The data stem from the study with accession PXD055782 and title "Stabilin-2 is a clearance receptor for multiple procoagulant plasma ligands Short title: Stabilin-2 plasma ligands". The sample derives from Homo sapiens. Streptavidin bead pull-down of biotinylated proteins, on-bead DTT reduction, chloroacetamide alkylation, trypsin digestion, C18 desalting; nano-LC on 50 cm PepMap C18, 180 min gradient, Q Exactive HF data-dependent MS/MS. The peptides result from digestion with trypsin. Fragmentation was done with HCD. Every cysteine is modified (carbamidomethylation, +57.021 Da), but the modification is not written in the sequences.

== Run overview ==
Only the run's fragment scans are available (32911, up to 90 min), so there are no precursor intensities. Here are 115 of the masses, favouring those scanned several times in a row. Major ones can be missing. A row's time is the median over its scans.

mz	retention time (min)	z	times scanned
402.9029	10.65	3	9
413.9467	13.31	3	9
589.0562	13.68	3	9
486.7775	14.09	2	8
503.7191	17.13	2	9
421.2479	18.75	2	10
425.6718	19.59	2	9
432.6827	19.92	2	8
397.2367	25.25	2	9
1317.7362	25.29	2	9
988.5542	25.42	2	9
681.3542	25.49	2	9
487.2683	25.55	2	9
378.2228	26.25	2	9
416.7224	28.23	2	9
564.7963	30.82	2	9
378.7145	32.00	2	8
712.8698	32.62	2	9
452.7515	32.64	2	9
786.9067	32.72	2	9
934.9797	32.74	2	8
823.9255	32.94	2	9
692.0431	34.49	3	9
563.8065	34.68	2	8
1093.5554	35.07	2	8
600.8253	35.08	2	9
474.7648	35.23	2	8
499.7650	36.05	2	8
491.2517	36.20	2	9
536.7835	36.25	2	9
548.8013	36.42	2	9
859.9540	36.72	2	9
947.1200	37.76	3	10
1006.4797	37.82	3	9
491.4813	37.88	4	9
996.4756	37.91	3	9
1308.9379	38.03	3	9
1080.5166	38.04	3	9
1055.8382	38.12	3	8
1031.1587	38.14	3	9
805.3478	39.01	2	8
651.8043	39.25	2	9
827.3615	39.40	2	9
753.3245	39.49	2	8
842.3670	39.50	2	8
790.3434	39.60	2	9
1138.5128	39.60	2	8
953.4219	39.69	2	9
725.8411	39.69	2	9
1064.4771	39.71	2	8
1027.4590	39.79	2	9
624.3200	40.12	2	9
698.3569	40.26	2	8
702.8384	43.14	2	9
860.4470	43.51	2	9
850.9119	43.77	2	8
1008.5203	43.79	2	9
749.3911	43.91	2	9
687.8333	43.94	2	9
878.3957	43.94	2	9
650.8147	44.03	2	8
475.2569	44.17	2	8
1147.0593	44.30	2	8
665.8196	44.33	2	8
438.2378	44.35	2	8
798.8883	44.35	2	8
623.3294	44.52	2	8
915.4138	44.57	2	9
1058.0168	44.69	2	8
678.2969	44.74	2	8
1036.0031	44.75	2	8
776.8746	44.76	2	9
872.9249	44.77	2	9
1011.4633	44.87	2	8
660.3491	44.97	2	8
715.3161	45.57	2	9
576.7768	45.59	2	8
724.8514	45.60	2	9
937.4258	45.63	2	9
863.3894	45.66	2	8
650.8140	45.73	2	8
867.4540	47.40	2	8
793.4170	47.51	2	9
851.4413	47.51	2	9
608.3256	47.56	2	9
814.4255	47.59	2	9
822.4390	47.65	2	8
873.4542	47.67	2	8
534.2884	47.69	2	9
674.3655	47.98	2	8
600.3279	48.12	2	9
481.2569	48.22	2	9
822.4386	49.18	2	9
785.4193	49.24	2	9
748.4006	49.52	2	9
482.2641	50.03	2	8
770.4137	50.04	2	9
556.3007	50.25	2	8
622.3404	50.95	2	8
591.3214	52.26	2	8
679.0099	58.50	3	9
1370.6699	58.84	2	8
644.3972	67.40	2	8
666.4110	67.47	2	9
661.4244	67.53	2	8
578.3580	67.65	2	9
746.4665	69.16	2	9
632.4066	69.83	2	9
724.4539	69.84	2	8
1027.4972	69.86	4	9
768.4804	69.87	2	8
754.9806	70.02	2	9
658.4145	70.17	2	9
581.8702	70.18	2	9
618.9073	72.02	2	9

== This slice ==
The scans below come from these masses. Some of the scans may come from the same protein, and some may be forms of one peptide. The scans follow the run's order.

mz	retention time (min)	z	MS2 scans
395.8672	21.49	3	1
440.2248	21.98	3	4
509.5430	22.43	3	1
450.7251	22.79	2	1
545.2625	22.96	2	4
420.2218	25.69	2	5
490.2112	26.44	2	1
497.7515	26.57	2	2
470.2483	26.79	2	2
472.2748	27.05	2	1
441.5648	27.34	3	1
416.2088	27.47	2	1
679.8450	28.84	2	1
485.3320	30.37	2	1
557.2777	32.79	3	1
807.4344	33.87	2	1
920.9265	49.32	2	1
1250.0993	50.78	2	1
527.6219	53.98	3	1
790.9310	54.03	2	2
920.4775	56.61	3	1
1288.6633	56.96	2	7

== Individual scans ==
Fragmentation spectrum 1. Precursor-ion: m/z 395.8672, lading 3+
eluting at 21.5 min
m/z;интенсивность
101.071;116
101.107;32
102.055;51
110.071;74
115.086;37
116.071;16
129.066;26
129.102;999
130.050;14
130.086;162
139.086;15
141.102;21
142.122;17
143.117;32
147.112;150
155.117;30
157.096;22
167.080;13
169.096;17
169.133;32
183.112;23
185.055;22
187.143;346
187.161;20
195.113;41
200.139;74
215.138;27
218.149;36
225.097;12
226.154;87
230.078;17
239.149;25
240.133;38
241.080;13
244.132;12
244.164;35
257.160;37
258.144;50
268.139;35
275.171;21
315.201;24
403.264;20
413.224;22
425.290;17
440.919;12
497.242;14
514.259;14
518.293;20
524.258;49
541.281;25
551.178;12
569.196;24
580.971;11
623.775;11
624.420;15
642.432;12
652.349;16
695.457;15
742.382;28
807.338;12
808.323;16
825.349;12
Call: TLDNSHDKQK
Match confidence: high
Source protein: Isoform 2 of Tetratricopeptide repeat protein 17 (TTC17, Q96AE7-2)
Identified fragments: y1 (147.11), y2 (275.17), y3 (403.26), y4 (518.29), y6 (742.38), b2 (215.14), y1-H2O (129.10), y1-NH3 (130.09), y2-H2O (257.16), y2-NH3 (258.14), a2 (187.14), Imm-Q (101.07), Imm-K (101.11), Imm-H (110.07)

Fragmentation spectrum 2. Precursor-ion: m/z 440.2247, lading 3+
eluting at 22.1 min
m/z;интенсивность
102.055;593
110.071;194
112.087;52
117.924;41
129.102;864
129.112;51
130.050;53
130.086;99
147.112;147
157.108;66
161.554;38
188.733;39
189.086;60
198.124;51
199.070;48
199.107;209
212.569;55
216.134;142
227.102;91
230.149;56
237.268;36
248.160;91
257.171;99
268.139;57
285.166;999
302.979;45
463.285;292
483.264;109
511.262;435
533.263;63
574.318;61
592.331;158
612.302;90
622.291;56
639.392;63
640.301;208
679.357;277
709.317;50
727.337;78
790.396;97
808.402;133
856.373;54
Call: RQPEESESKTK
Match confidence: high
Source protein: Protein SON (SON, P18583)
Identified fragments: y1 (147.11), y2 (248.16), y4 (463.29), y5 (592.33), y6 (679.36), y7 (808.40), b2 (285.17), b4 (511.26), b5 (640.30), b6 (727.34), b7 (856.37), y1-H2O (129.10), y1-NH3 (130.09), y2-H2O (230.15), y5-H2O (574.32), y7-H2O (790.40), b2-NH3 (268.14), b5-H2O (622.29), b6-H2O (709.32), a1 (129.11), a2 (257.17), a4 (483.26), internal SK-H2O (198.12), internal PE-CO (199.11), internal SK (216.13), internal PE (227.10), Imm-E (102.06), Imm-R-NH3 (112.09)

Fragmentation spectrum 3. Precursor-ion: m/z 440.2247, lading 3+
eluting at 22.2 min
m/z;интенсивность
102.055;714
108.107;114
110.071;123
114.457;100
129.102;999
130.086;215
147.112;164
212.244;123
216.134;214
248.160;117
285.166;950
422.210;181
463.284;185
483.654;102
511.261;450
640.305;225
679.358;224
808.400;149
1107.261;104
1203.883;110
The same precursor as scan 2 and at about the same time. Shared peaks include scan 2's b2, b4, b5, y1, y2, y4, y6 and y7.
Call: RQPEESESKTK
Match confidence: high
Source protein: Protein SON (SON, P18583)
Identified fragments: y1 (147.11), y2 (248.16), y4 (463.28), y6 (679.36), y7 (808.40), b2 (285.17), b4 (511.26), b5 (640.31), y1-H2O (129.10), y1-NH3 (130.09), internal SK (216.13), Imm-E (102.06)

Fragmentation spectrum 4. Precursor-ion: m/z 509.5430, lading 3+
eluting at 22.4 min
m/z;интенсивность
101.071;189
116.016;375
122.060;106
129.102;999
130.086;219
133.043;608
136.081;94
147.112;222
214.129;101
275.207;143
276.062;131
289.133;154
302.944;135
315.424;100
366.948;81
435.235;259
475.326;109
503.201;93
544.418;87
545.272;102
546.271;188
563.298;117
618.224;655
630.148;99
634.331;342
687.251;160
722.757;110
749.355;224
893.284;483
Call: GRECDCDAQCKK
Match confidence: high
Source protein: Proteoglycan 4 (PRG4, Q92954)
Identified fragments: y1 (147.11), y2 (275.21), y3 (435.24), y4 (563.30), y5 (634.33), y6 (749.36), b2 (214.13), b4 (503.20), b5 (618.22), b7 (893.28), y1-H2O (129.10), y1-NH3 (130.09), y4-NH3 (546.27), internal CD (276.06), internal CK (289.13), Imm-Q (101.07), Imm-C(cam) (133.04)

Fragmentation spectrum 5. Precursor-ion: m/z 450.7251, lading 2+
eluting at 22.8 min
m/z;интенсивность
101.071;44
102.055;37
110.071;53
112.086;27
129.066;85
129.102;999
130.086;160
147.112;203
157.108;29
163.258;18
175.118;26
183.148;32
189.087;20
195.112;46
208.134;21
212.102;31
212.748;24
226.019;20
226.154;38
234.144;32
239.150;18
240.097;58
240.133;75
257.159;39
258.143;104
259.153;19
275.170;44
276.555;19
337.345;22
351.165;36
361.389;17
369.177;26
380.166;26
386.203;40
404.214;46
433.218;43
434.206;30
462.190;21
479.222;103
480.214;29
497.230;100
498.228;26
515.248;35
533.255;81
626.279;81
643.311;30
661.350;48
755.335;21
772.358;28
Call: (pyro)-QQKEEQK
Match confidence: high
Source protein: Arginine and glutamate-rich protein 1 (ARGLU1, Q9NWB6)
Identified fragments: y1 (147.11), y2 (275.17), y3 (404.21), y4 (533.26), y5 (661.35), b2 (240.10), b4 (497.23), b5 (626.28), y1-H2O (129.10), y1-NH3 (130.09), y2-H2O (257.16), y2-NH3 (258.14), y3-H2O (386.20), y4-H2O (515.25), b3-NH3 (351.17), b4-H2O (479.22), a2 (212.10), Imm-Q (101.07), Imm-E (102.06)

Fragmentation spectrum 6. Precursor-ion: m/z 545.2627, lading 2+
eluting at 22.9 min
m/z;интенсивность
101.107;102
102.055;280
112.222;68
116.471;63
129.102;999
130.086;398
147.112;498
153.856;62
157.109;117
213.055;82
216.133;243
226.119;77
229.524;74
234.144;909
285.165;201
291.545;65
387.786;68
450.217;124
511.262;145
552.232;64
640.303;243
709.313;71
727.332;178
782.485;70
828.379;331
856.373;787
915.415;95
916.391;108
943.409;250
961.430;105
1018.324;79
Against scan 2, the neutral mass is about 229.14 Da lighter. The peaks in common include scan 2's b2, b4, b5, b6, b7 and y1. Moved by the same mass: scan 2's y4 to 234.14 (y2 here), y6 to 450.22 (y4 here).
Call: RQPEESESK
Match confidence: high
Source protein: Protein SON (SON, P18583)
Identified fragments: y1 (147.11), y2 (234.14), y4 (450.22), b2 (285.17), b4 (511.26), b5 (640.30), b6 (727.33), b7 (856.37), b8 (943.41), y1-H2O (129.10), y1-NH3 (130.09), y2-H2O (216.13), y8-NH3 (916.39), a7 (828.38), a8 (915.42), internal QP (226.12), Imm-K (101.11), Imm-E (102.06)

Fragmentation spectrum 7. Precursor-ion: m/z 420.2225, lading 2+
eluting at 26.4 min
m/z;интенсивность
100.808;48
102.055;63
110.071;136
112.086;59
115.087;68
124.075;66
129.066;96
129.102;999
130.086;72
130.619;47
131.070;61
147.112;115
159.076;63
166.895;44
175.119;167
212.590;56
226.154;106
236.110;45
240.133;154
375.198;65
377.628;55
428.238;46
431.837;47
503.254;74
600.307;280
Call: (pyro)-QKPQAER
Match confidence: medium
Source protein: Elongation factor 1-gamma (EEF1G, P26641), if the peptide is right
Identified fragments: y1 (175.12), y3 (375.20), y4 (503.25), y5 (600.31), b2 (240.13), Imm-E (102.06), Imm-R-NH3 (112.09)

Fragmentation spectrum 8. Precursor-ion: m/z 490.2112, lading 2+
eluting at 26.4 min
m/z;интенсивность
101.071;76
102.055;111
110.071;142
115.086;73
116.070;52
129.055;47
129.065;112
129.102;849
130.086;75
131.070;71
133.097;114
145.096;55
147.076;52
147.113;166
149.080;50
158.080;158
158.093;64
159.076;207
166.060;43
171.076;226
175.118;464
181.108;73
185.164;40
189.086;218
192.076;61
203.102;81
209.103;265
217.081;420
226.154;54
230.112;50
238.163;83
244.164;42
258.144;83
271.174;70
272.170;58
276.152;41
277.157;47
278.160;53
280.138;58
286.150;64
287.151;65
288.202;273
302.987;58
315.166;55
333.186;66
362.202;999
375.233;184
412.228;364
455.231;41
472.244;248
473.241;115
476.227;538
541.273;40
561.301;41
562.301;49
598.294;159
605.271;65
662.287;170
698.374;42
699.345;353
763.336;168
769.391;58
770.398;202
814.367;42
Call: TDTGEPM(ox)GR
Match confidence: high
Source protein: Heat shock protein HSP 90-alpha (HSP90AA1, P07900)
Identified fragments: y1 (175.12), y4 (476.23), y5 (605.27), y6 (662.29), y7 (763.34), b2 (217.08), y1-NH3 (158.09), y4-CH4SO (412.23), y5-CH4SO (541.27), y6-CH4SO (598.29), y8-CH4SO (814.37), a2 (189.09), Imm-E (102.06)

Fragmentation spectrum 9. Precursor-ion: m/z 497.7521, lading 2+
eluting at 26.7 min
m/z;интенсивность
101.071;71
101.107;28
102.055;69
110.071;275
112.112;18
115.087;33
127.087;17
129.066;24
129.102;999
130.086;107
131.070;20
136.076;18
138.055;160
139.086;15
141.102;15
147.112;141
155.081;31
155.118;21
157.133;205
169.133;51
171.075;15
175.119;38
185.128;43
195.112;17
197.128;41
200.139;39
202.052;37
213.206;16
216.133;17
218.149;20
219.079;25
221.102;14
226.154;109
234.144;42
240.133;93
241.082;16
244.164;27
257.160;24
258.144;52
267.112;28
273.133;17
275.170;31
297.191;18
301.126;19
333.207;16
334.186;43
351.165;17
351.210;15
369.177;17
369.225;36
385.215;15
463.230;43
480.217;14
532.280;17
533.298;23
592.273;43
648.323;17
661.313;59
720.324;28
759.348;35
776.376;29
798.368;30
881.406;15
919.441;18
Call: (+26)-LGHEEQQK
Match confidence: medium
Source protein: Reticulocalbin-2 (RCN2, Q14257), if the peptide is right
Identified fragments: y1 (147.11), y2 (275.17), y5 (661.31), y6 (798.37), b2 (197.13), b3 (334.19), b4 (463.23), b5 (592.27), b6 (720.32), y1-H2O (129.10), y1-NH3 (130.09), y2-H2O (257.16), y2-NH3 (258.14), y3-H2O (385.22), a1 (112.11), a2 (169.13), Imm-Q (101.07), Imm-K (101.11), Imm-E (102.06), Imm-H (110.07)

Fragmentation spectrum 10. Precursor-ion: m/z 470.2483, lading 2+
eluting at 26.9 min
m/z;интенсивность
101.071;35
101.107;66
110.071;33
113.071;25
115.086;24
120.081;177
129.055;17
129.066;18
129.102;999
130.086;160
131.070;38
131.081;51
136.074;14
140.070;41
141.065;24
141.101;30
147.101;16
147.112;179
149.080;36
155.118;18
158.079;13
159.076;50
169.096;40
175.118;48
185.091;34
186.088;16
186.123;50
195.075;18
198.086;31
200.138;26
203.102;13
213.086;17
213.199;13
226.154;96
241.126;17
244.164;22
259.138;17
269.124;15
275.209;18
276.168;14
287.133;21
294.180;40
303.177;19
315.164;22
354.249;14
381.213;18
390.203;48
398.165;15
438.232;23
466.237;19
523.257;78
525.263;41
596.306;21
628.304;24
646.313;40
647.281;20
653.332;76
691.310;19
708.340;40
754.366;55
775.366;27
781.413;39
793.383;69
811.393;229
Call: KGASQSSFK
Match confidence: medium
Alternative assignments: KGASQSFSK, very low
The peaks leave doubt about the order of one residue pair.
Identified fragments for the first candidate: y1 (147.11), y2 (294.18), y3 (381.21), y5 (596.31), y7 (754.37), y8 (811.39), b2 (186.12), b7 (646.31), b8 (793.38), y1-H2O (129.10), y1-NH3 (130.09), y2-H2O (276.17), b2-NH3 (169.10), b7-H2O (628.30), b8-H2O (775.37), a1 (101.11), internal ASQ-H2O (269.12), internal ASQ (287.13), Imm-Q (101.07), Imm-F (120.08)

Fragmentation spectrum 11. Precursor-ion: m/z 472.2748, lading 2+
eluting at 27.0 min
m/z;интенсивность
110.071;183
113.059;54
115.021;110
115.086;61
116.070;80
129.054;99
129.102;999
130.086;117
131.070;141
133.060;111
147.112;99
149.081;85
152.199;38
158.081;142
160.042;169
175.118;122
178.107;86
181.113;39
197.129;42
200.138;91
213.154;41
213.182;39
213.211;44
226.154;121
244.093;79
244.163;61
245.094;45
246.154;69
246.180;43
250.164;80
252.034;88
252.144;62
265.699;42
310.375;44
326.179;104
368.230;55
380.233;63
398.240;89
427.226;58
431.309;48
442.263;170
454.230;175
Call: unknown

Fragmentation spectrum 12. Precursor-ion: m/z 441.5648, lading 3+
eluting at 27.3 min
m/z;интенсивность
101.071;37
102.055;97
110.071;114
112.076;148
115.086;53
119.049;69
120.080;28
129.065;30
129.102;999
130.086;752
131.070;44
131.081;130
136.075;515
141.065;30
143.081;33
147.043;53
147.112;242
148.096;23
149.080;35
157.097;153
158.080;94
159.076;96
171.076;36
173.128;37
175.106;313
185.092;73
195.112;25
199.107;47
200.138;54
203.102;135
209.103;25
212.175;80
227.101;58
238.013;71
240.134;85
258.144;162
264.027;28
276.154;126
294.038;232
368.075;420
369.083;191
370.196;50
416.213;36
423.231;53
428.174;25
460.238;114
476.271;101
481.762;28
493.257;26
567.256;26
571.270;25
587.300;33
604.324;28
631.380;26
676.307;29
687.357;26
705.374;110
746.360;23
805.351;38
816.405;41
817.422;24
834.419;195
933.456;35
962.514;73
Call: TTSAKETQSIEK
Match confidence: high
Source protein: Proteoglycan 4 (PRG4, Q92954)
Identified fragments: y1 (147.11), y2 (276.15), y4 (476.27), y5 (604.32), y6 (705.37), y7 (834.42), y8 (962.51), y8++ (481.76), b2 (203.10), y1-H2O (129.10), y1-NH3 (130.09), y2-H2O (258.14), y5-NH3 (587.30), y7-H2O (816.41), b2-H2O (185.09), a2 (175.11), internal SAKE (416.21), Imm-Q (101.07), Imm-E (102.06)

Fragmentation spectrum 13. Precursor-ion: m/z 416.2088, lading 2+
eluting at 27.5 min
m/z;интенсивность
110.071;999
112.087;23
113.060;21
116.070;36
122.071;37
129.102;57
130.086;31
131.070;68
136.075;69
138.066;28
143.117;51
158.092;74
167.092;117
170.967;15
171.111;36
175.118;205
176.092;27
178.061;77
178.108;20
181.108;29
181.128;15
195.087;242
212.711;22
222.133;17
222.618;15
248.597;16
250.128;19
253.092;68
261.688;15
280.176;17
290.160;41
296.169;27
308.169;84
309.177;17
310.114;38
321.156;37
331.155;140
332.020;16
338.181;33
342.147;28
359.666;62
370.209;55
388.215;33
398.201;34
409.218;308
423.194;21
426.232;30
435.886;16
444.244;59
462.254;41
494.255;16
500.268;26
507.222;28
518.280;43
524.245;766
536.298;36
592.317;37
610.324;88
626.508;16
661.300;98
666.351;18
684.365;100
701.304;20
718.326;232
Call: LGHDAYR
Match confidence: high
Source protein: Protein SON (SON, P18583)
Identified fragments: y1 (175.12), y2 (338.18), y3 (409.22), y4 (524.25), y5 (661.30), y5++ (331.16), y6 (718.33), y6++ (359.67), b2 (171.11), b3 (308.17), b4 (423.19), y1-NH3 (158.09), y2-NH3 (321.16), y4-NH3 (507.22), y6-NH3 (701.30), b3-H2O (290.16), a2 (143.12), a3 (280.18), internal GH-CO (167.09), internal GH (195.09), internal HD (253.09), internal GHD (310.11), Imm-H (110.07), Imm-R-NH3 (112.09), Imm-Y (136.08)

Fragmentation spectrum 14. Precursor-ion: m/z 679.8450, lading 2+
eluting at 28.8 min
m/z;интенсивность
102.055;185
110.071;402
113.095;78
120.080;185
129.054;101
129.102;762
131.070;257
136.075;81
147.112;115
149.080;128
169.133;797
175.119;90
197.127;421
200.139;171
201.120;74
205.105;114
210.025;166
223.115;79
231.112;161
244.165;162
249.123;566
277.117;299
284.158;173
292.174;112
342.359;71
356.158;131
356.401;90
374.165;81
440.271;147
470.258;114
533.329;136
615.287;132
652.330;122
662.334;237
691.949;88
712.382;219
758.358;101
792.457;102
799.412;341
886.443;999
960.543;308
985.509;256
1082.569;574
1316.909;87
Call: EFPVSSGSQHRK
Match confidence: high
Source protein: Protein SON (SON, P18583)
Identified fragments: y1 (147.11), y3 (440.27), y6 (712.38), y7 (799.41), y8 (886.44), y9 (985.51), y10 (1082.57), b2 (277.12), b3 (374.17), y1-H2O (129.10), b3-H2O (356.16), a1 (102.06), a2 (249.12), internal PV-CO (169.13), internal PV (197.13), internal PVS (284.16), Imm-H (110.07), Imm-F (120.08)

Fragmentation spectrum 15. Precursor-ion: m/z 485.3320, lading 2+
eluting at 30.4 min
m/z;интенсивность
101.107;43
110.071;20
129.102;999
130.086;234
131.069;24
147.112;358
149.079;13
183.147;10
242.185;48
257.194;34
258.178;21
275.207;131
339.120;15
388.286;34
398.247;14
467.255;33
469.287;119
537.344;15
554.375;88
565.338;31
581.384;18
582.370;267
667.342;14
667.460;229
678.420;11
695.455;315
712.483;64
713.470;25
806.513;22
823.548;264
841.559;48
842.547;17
Call: RLQAIIKK
Match confidence: high
Source protein: Reticulocalbin-2 (RCN2, Q14257)
Identified fragments: y1 (147.11), y2 (275.21), y3 (388.29), b3 (398.25), b4 (469.29), b5 (582.37), b6 (695.46), b7 (823.55), y1-H2O (129.10), y1-NH3 (130.09), y2-H2O (257.19), y2-NH3 (258.18), b5-NH3 (565.34), b6-NH3 (678.42), b7-NH3 (806.51), a5 (554.38), a6 (667.46), internal IK (242.19), Imm-K (101.11)

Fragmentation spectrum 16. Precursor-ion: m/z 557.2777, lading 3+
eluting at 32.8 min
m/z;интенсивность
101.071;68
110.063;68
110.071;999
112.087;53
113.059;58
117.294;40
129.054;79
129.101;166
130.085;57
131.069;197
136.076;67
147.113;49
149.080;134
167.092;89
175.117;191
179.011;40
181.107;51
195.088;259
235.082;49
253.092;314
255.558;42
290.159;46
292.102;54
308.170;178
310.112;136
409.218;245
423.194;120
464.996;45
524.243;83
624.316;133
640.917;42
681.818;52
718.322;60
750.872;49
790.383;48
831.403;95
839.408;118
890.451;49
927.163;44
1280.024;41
Compared with scan 13, the neutral mass is about 838.41 Da heavier. Recurring here: that scan's b3, b4, y1, y3, y4 and y6.
Call: LGHDPYRLGHDAYR
Match confidence: high
Source protein: Protein SON (SON, P18583)
Identified fragments: y1 (175.12), y3 (409.22), y4 (524.24), y6 (718.32), y7 (831.40), y10++ (624.32), y11++ (681.82), b3 (308.17), b4 (423.19), b7 (839.41), b3-H2O (290.16), internal GH-CO (167.09), internal GH (195.09), internal HD (253.09), internal GHD (310.11), Imm-H (110.07), Imm-R-NH3 (112.09), Imm-Y (136.08)

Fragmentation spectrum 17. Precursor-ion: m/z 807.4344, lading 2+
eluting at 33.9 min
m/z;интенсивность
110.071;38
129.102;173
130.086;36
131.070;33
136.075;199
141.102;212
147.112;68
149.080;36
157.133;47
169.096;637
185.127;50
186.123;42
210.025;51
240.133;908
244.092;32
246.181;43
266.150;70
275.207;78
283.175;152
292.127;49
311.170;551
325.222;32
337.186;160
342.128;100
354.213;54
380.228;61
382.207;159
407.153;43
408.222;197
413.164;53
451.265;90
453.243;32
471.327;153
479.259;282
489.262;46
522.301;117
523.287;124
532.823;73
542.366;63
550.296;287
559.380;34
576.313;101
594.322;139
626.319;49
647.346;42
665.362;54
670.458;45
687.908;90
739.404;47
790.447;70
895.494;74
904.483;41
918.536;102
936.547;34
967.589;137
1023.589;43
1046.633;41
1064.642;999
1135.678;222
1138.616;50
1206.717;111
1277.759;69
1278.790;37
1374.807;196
Call: LAYQDKGVLHNEVK
Match confidence: fairly high
Source protein: Proteoglycan 4 (PRG4, Q92954)
Identified fragments: y1 (147.11), y2 (246.18), y4 (489.26), y5 (626.32), y6 (739.40), y8 (895.49), y9 (1023.59), y10 (1138.62), b2 (185.13), y1-H2O (129.10), y1-NH3 (130.09), a2 (157.13), Imm-H (110.07), Imm-Y (136.08)

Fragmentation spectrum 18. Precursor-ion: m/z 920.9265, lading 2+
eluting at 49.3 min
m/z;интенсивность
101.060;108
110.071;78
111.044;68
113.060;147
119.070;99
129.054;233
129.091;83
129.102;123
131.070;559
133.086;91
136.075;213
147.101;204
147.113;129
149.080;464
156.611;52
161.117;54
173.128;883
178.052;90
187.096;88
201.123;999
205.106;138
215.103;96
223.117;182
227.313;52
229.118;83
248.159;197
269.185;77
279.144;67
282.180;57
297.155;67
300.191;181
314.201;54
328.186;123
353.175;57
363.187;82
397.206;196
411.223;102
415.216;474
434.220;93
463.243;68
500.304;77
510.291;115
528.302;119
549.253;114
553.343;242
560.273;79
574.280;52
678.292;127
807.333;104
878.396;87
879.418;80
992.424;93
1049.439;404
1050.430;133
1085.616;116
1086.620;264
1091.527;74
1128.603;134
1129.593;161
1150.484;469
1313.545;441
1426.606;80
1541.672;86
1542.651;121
Call: SIVDLYTGNAEEDADTK
Match confidence: high
Source protein: ERO1-like protein beta (ERO1B, Q86YB8)
Identified fragments: y1 (147.11), y2 (248.16), y3 (363.19), y4 (434.22), y5 (549.25), y6 (678.29), y7 (807.33), y9 (992.42), y10 (1049.44), y11 (1150.48), y12 (1313.55), y13 (1426.61), y14 (1541.67), b2 (201.12), b3 (300.19), b4 (415.22), b5 (528.30), y1-H2O (129.10), b3-H2O (282.18), b4-H2O (397.21), b5-H2O (510.29), a2 (173.13), a5 (500.30), internal VD (215.10), internal DL (229.12), internal IVD (328.19), Imm-Y (136.08)

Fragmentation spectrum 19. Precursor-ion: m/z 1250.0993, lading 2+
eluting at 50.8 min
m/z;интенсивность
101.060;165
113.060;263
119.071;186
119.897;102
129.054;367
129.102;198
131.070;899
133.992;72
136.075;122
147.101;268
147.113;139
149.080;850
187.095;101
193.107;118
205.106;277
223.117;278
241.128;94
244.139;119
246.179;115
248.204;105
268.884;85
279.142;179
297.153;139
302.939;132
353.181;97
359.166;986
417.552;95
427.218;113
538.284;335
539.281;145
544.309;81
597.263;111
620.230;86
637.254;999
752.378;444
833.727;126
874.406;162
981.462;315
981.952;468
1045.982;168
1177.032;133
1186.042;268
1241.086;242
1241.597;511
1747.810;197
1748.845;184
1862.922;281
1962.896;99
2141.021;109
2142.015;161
Call: RSDYDREALLGVQEDVDEYVK
Match confidence: fairly high
Source protein: Reticulocalbin-2 (RCN2, Q14257)
Identified fragments: y1 (147.11), y2 (246.18), y4 (538.28), y6 (752.38), y16 (1862.92), y18 (2141.02), b2 (244.14), b3 (359.17), b5 (637.25), b15 (1747.81), b15++ (874.41), b17++ (981.46), b18++ (1045.98), b20++ (1177.03), y1-H2O (129.10), b5-NH3 (620.23), precursor-H2O++ (1241.09), precursor-NH3++ (1241.60), Imm-Y (136.08), y18 iso1 (2142.02)

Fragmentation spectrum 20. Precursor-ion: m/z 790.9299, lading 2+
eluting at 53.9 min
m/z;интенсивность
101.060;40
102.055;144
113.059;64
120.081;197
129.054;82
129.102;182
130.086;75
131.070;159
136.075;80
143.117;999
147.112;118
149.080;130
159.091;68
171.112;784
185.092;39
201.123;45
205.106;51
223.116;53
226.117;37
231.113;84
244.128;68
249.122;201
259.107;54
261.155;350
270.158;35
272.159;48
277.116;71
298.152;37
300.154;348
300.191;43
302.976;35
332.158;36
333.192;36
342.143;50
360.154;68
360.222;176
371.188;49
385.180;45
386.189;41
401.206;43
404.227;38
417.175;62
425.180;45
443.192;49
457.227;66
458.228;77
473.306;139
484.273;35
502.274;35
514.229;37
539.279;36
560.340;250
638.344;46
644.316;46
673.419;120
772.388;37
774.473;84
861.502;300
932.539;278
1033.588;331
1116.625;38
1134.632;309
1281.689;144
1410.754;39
Call: GIEFTTASTLSLVNK
Match confidence: high
Source protein: Protein SON (SON, P18583)
Identified fragments: y1 (147.11), y2 (261.16), y3 (360.22), y4 (473.31), y5 (560.34), y6 (673.42), y7 (774.47), y8 (861.50), y9 (932.54), y10 (1033.59), y11 (1134.63), y12 (1281.69), y13 (1410.75), b2 (171.11), b3 (300.15), y1-H2O (129.10), y1-NH3 (130.09), y2-NH3 (244.13), y11-H2O (1116.63), a2 (143.12), a3 (272.16), internal LS (201.12), internal FT-H2O (231.11), internal FT (249.12), internal EF-H2O (259.11), internal EF (277.12), internal SLV (300.19), Imm-E (102.06), Imm-F (120.08)

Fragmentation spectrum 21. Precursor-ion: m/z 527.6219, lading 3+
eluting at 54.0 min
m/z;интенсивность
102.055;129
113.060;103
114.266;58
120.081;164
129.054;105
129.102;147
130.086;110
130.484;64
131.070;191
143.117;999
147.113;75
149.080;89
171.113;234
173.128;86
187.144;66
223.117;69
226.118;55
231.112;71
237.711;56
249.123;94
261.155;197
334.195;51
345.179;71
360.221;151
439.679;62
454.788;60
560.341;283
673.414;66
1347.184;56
Same neutral mass as scan 20, at another charge and at about the same time. The peaks in common include scan 20's b2, y1, y2, y3, y5 and y6.
Call: GIEFTTASTLSLVNK
Match confidence: fairly high
Source protein: Protein SON (SON, P18583)
Identified fragments: y1 (147.11), y2 (261.16), y3 (360.22), y5 (560.34), y6 (673.41), b2 (171.11), y1-H2O (129.10), y1-NH3 (130.09), a2 (143.12), internal FT-H2O (231.11), internal FT (249.12), Imm-E (102.06), Imm-F (120.08)

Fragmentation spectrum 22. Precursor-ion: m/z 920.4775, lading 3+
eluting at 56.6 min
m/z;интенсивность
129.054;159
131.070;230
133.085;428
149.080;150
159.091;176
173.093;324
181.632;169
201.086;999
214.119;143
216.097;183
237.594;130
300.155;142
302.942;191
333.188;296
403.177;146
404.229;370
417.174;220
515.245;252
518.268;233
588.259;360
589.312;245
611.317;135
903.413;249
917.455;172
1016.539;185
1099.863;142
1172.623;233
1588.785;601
Call: unidentified

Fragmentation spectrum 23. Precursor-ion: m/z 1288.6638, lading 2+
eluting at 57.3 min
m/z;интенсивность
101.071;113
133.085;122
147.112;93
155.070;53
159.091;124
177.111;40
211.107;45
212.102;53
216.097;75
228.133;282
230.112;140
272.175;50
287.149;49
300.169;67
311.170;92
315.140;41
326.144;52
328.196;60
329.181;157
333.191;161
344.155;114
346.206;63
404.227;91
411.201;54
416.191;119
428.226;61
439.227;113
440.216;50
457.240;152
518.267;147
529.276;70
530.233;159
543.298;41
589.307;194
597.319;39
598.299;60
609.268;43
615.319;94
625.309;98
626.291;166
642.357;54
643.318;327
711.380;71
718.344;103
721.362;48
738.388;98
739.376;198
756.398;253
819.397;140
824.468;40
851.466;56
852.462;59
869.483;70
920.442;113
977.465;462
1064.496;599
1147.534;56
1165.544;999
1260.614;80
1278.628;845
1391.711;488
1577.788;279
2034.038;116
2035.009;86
Call: no confident match

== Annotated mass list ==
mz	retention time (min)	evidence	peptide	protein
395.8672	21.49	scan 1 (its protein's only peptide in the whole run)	TLDNSHDKQK	TTC17 (rests on one peptide)
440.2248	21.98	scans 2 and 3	RQPEESESKTK	SON
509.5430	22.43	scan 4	GRECDCDAQCKK	PRG4
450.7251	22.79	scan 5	(pyro)-QQKEEQK	ARGLU1
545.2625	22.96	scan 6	RQPEESESK	SON
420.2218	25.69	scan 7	(pyro)-QKPQAER (uncertain)	EEF1G, if the peptide is right
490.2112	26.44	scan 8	TDTGEPM(ox)GR	HSP90AA1
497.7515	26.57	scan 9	(+26)-LGHEEQQK (uncertain)	RCN2, if the peptide is right
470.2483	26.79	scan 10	KGASQSSFK (uncertain)	-
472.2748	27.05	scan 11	unknown	-
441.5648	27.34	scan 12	TTSAKETQSIEK	PRG4
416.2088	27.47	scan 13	LGHDAYR	SON
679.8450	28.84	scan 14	EFPVSSGSQHRK	SON
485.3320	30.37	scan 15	RLQAIIKK	RCN2
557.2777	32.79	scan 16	LGHDPYRLGHDAYR	SON
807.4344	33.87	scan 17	LAYQDKGVLHNEVK	PRG4
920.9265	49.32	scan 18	SIVDLYTGNAEEDADTK	ERO1B
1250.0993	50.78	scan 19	RSDYDREALLGVQEDVDEYVK	RCN2
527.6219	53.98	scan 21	GIEFTTASTLSLVNK	SON
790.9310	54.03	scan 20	GIEFTTASTLSLVNK	SON
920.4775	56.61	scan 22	unknown	-
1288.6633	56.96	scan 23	unknown	-

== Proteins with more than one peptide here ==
- Scans 2, 3, 6, 13, 14, 16, 20 and 21: 6 peptides of Protein SON (SON, P18583). These scans cover residues 131-141, 930-943, 1611-1625 and 2174-2185 of its 2426 residues.
- Scans 4, 12 and 17: 3 peptides of Proteoglycan 4 (PRG4, Q92954). These scans cover residues 81-92, 304-315 and 1325-1338 of its 1404 residues.
- Scans 15 and 19: 2 peptides of Reticulocalbin-2 (RCN2, Q14257). These scans cover residues 36-56 and 65-72 of its 317 residues. Scan 9 may belong here too.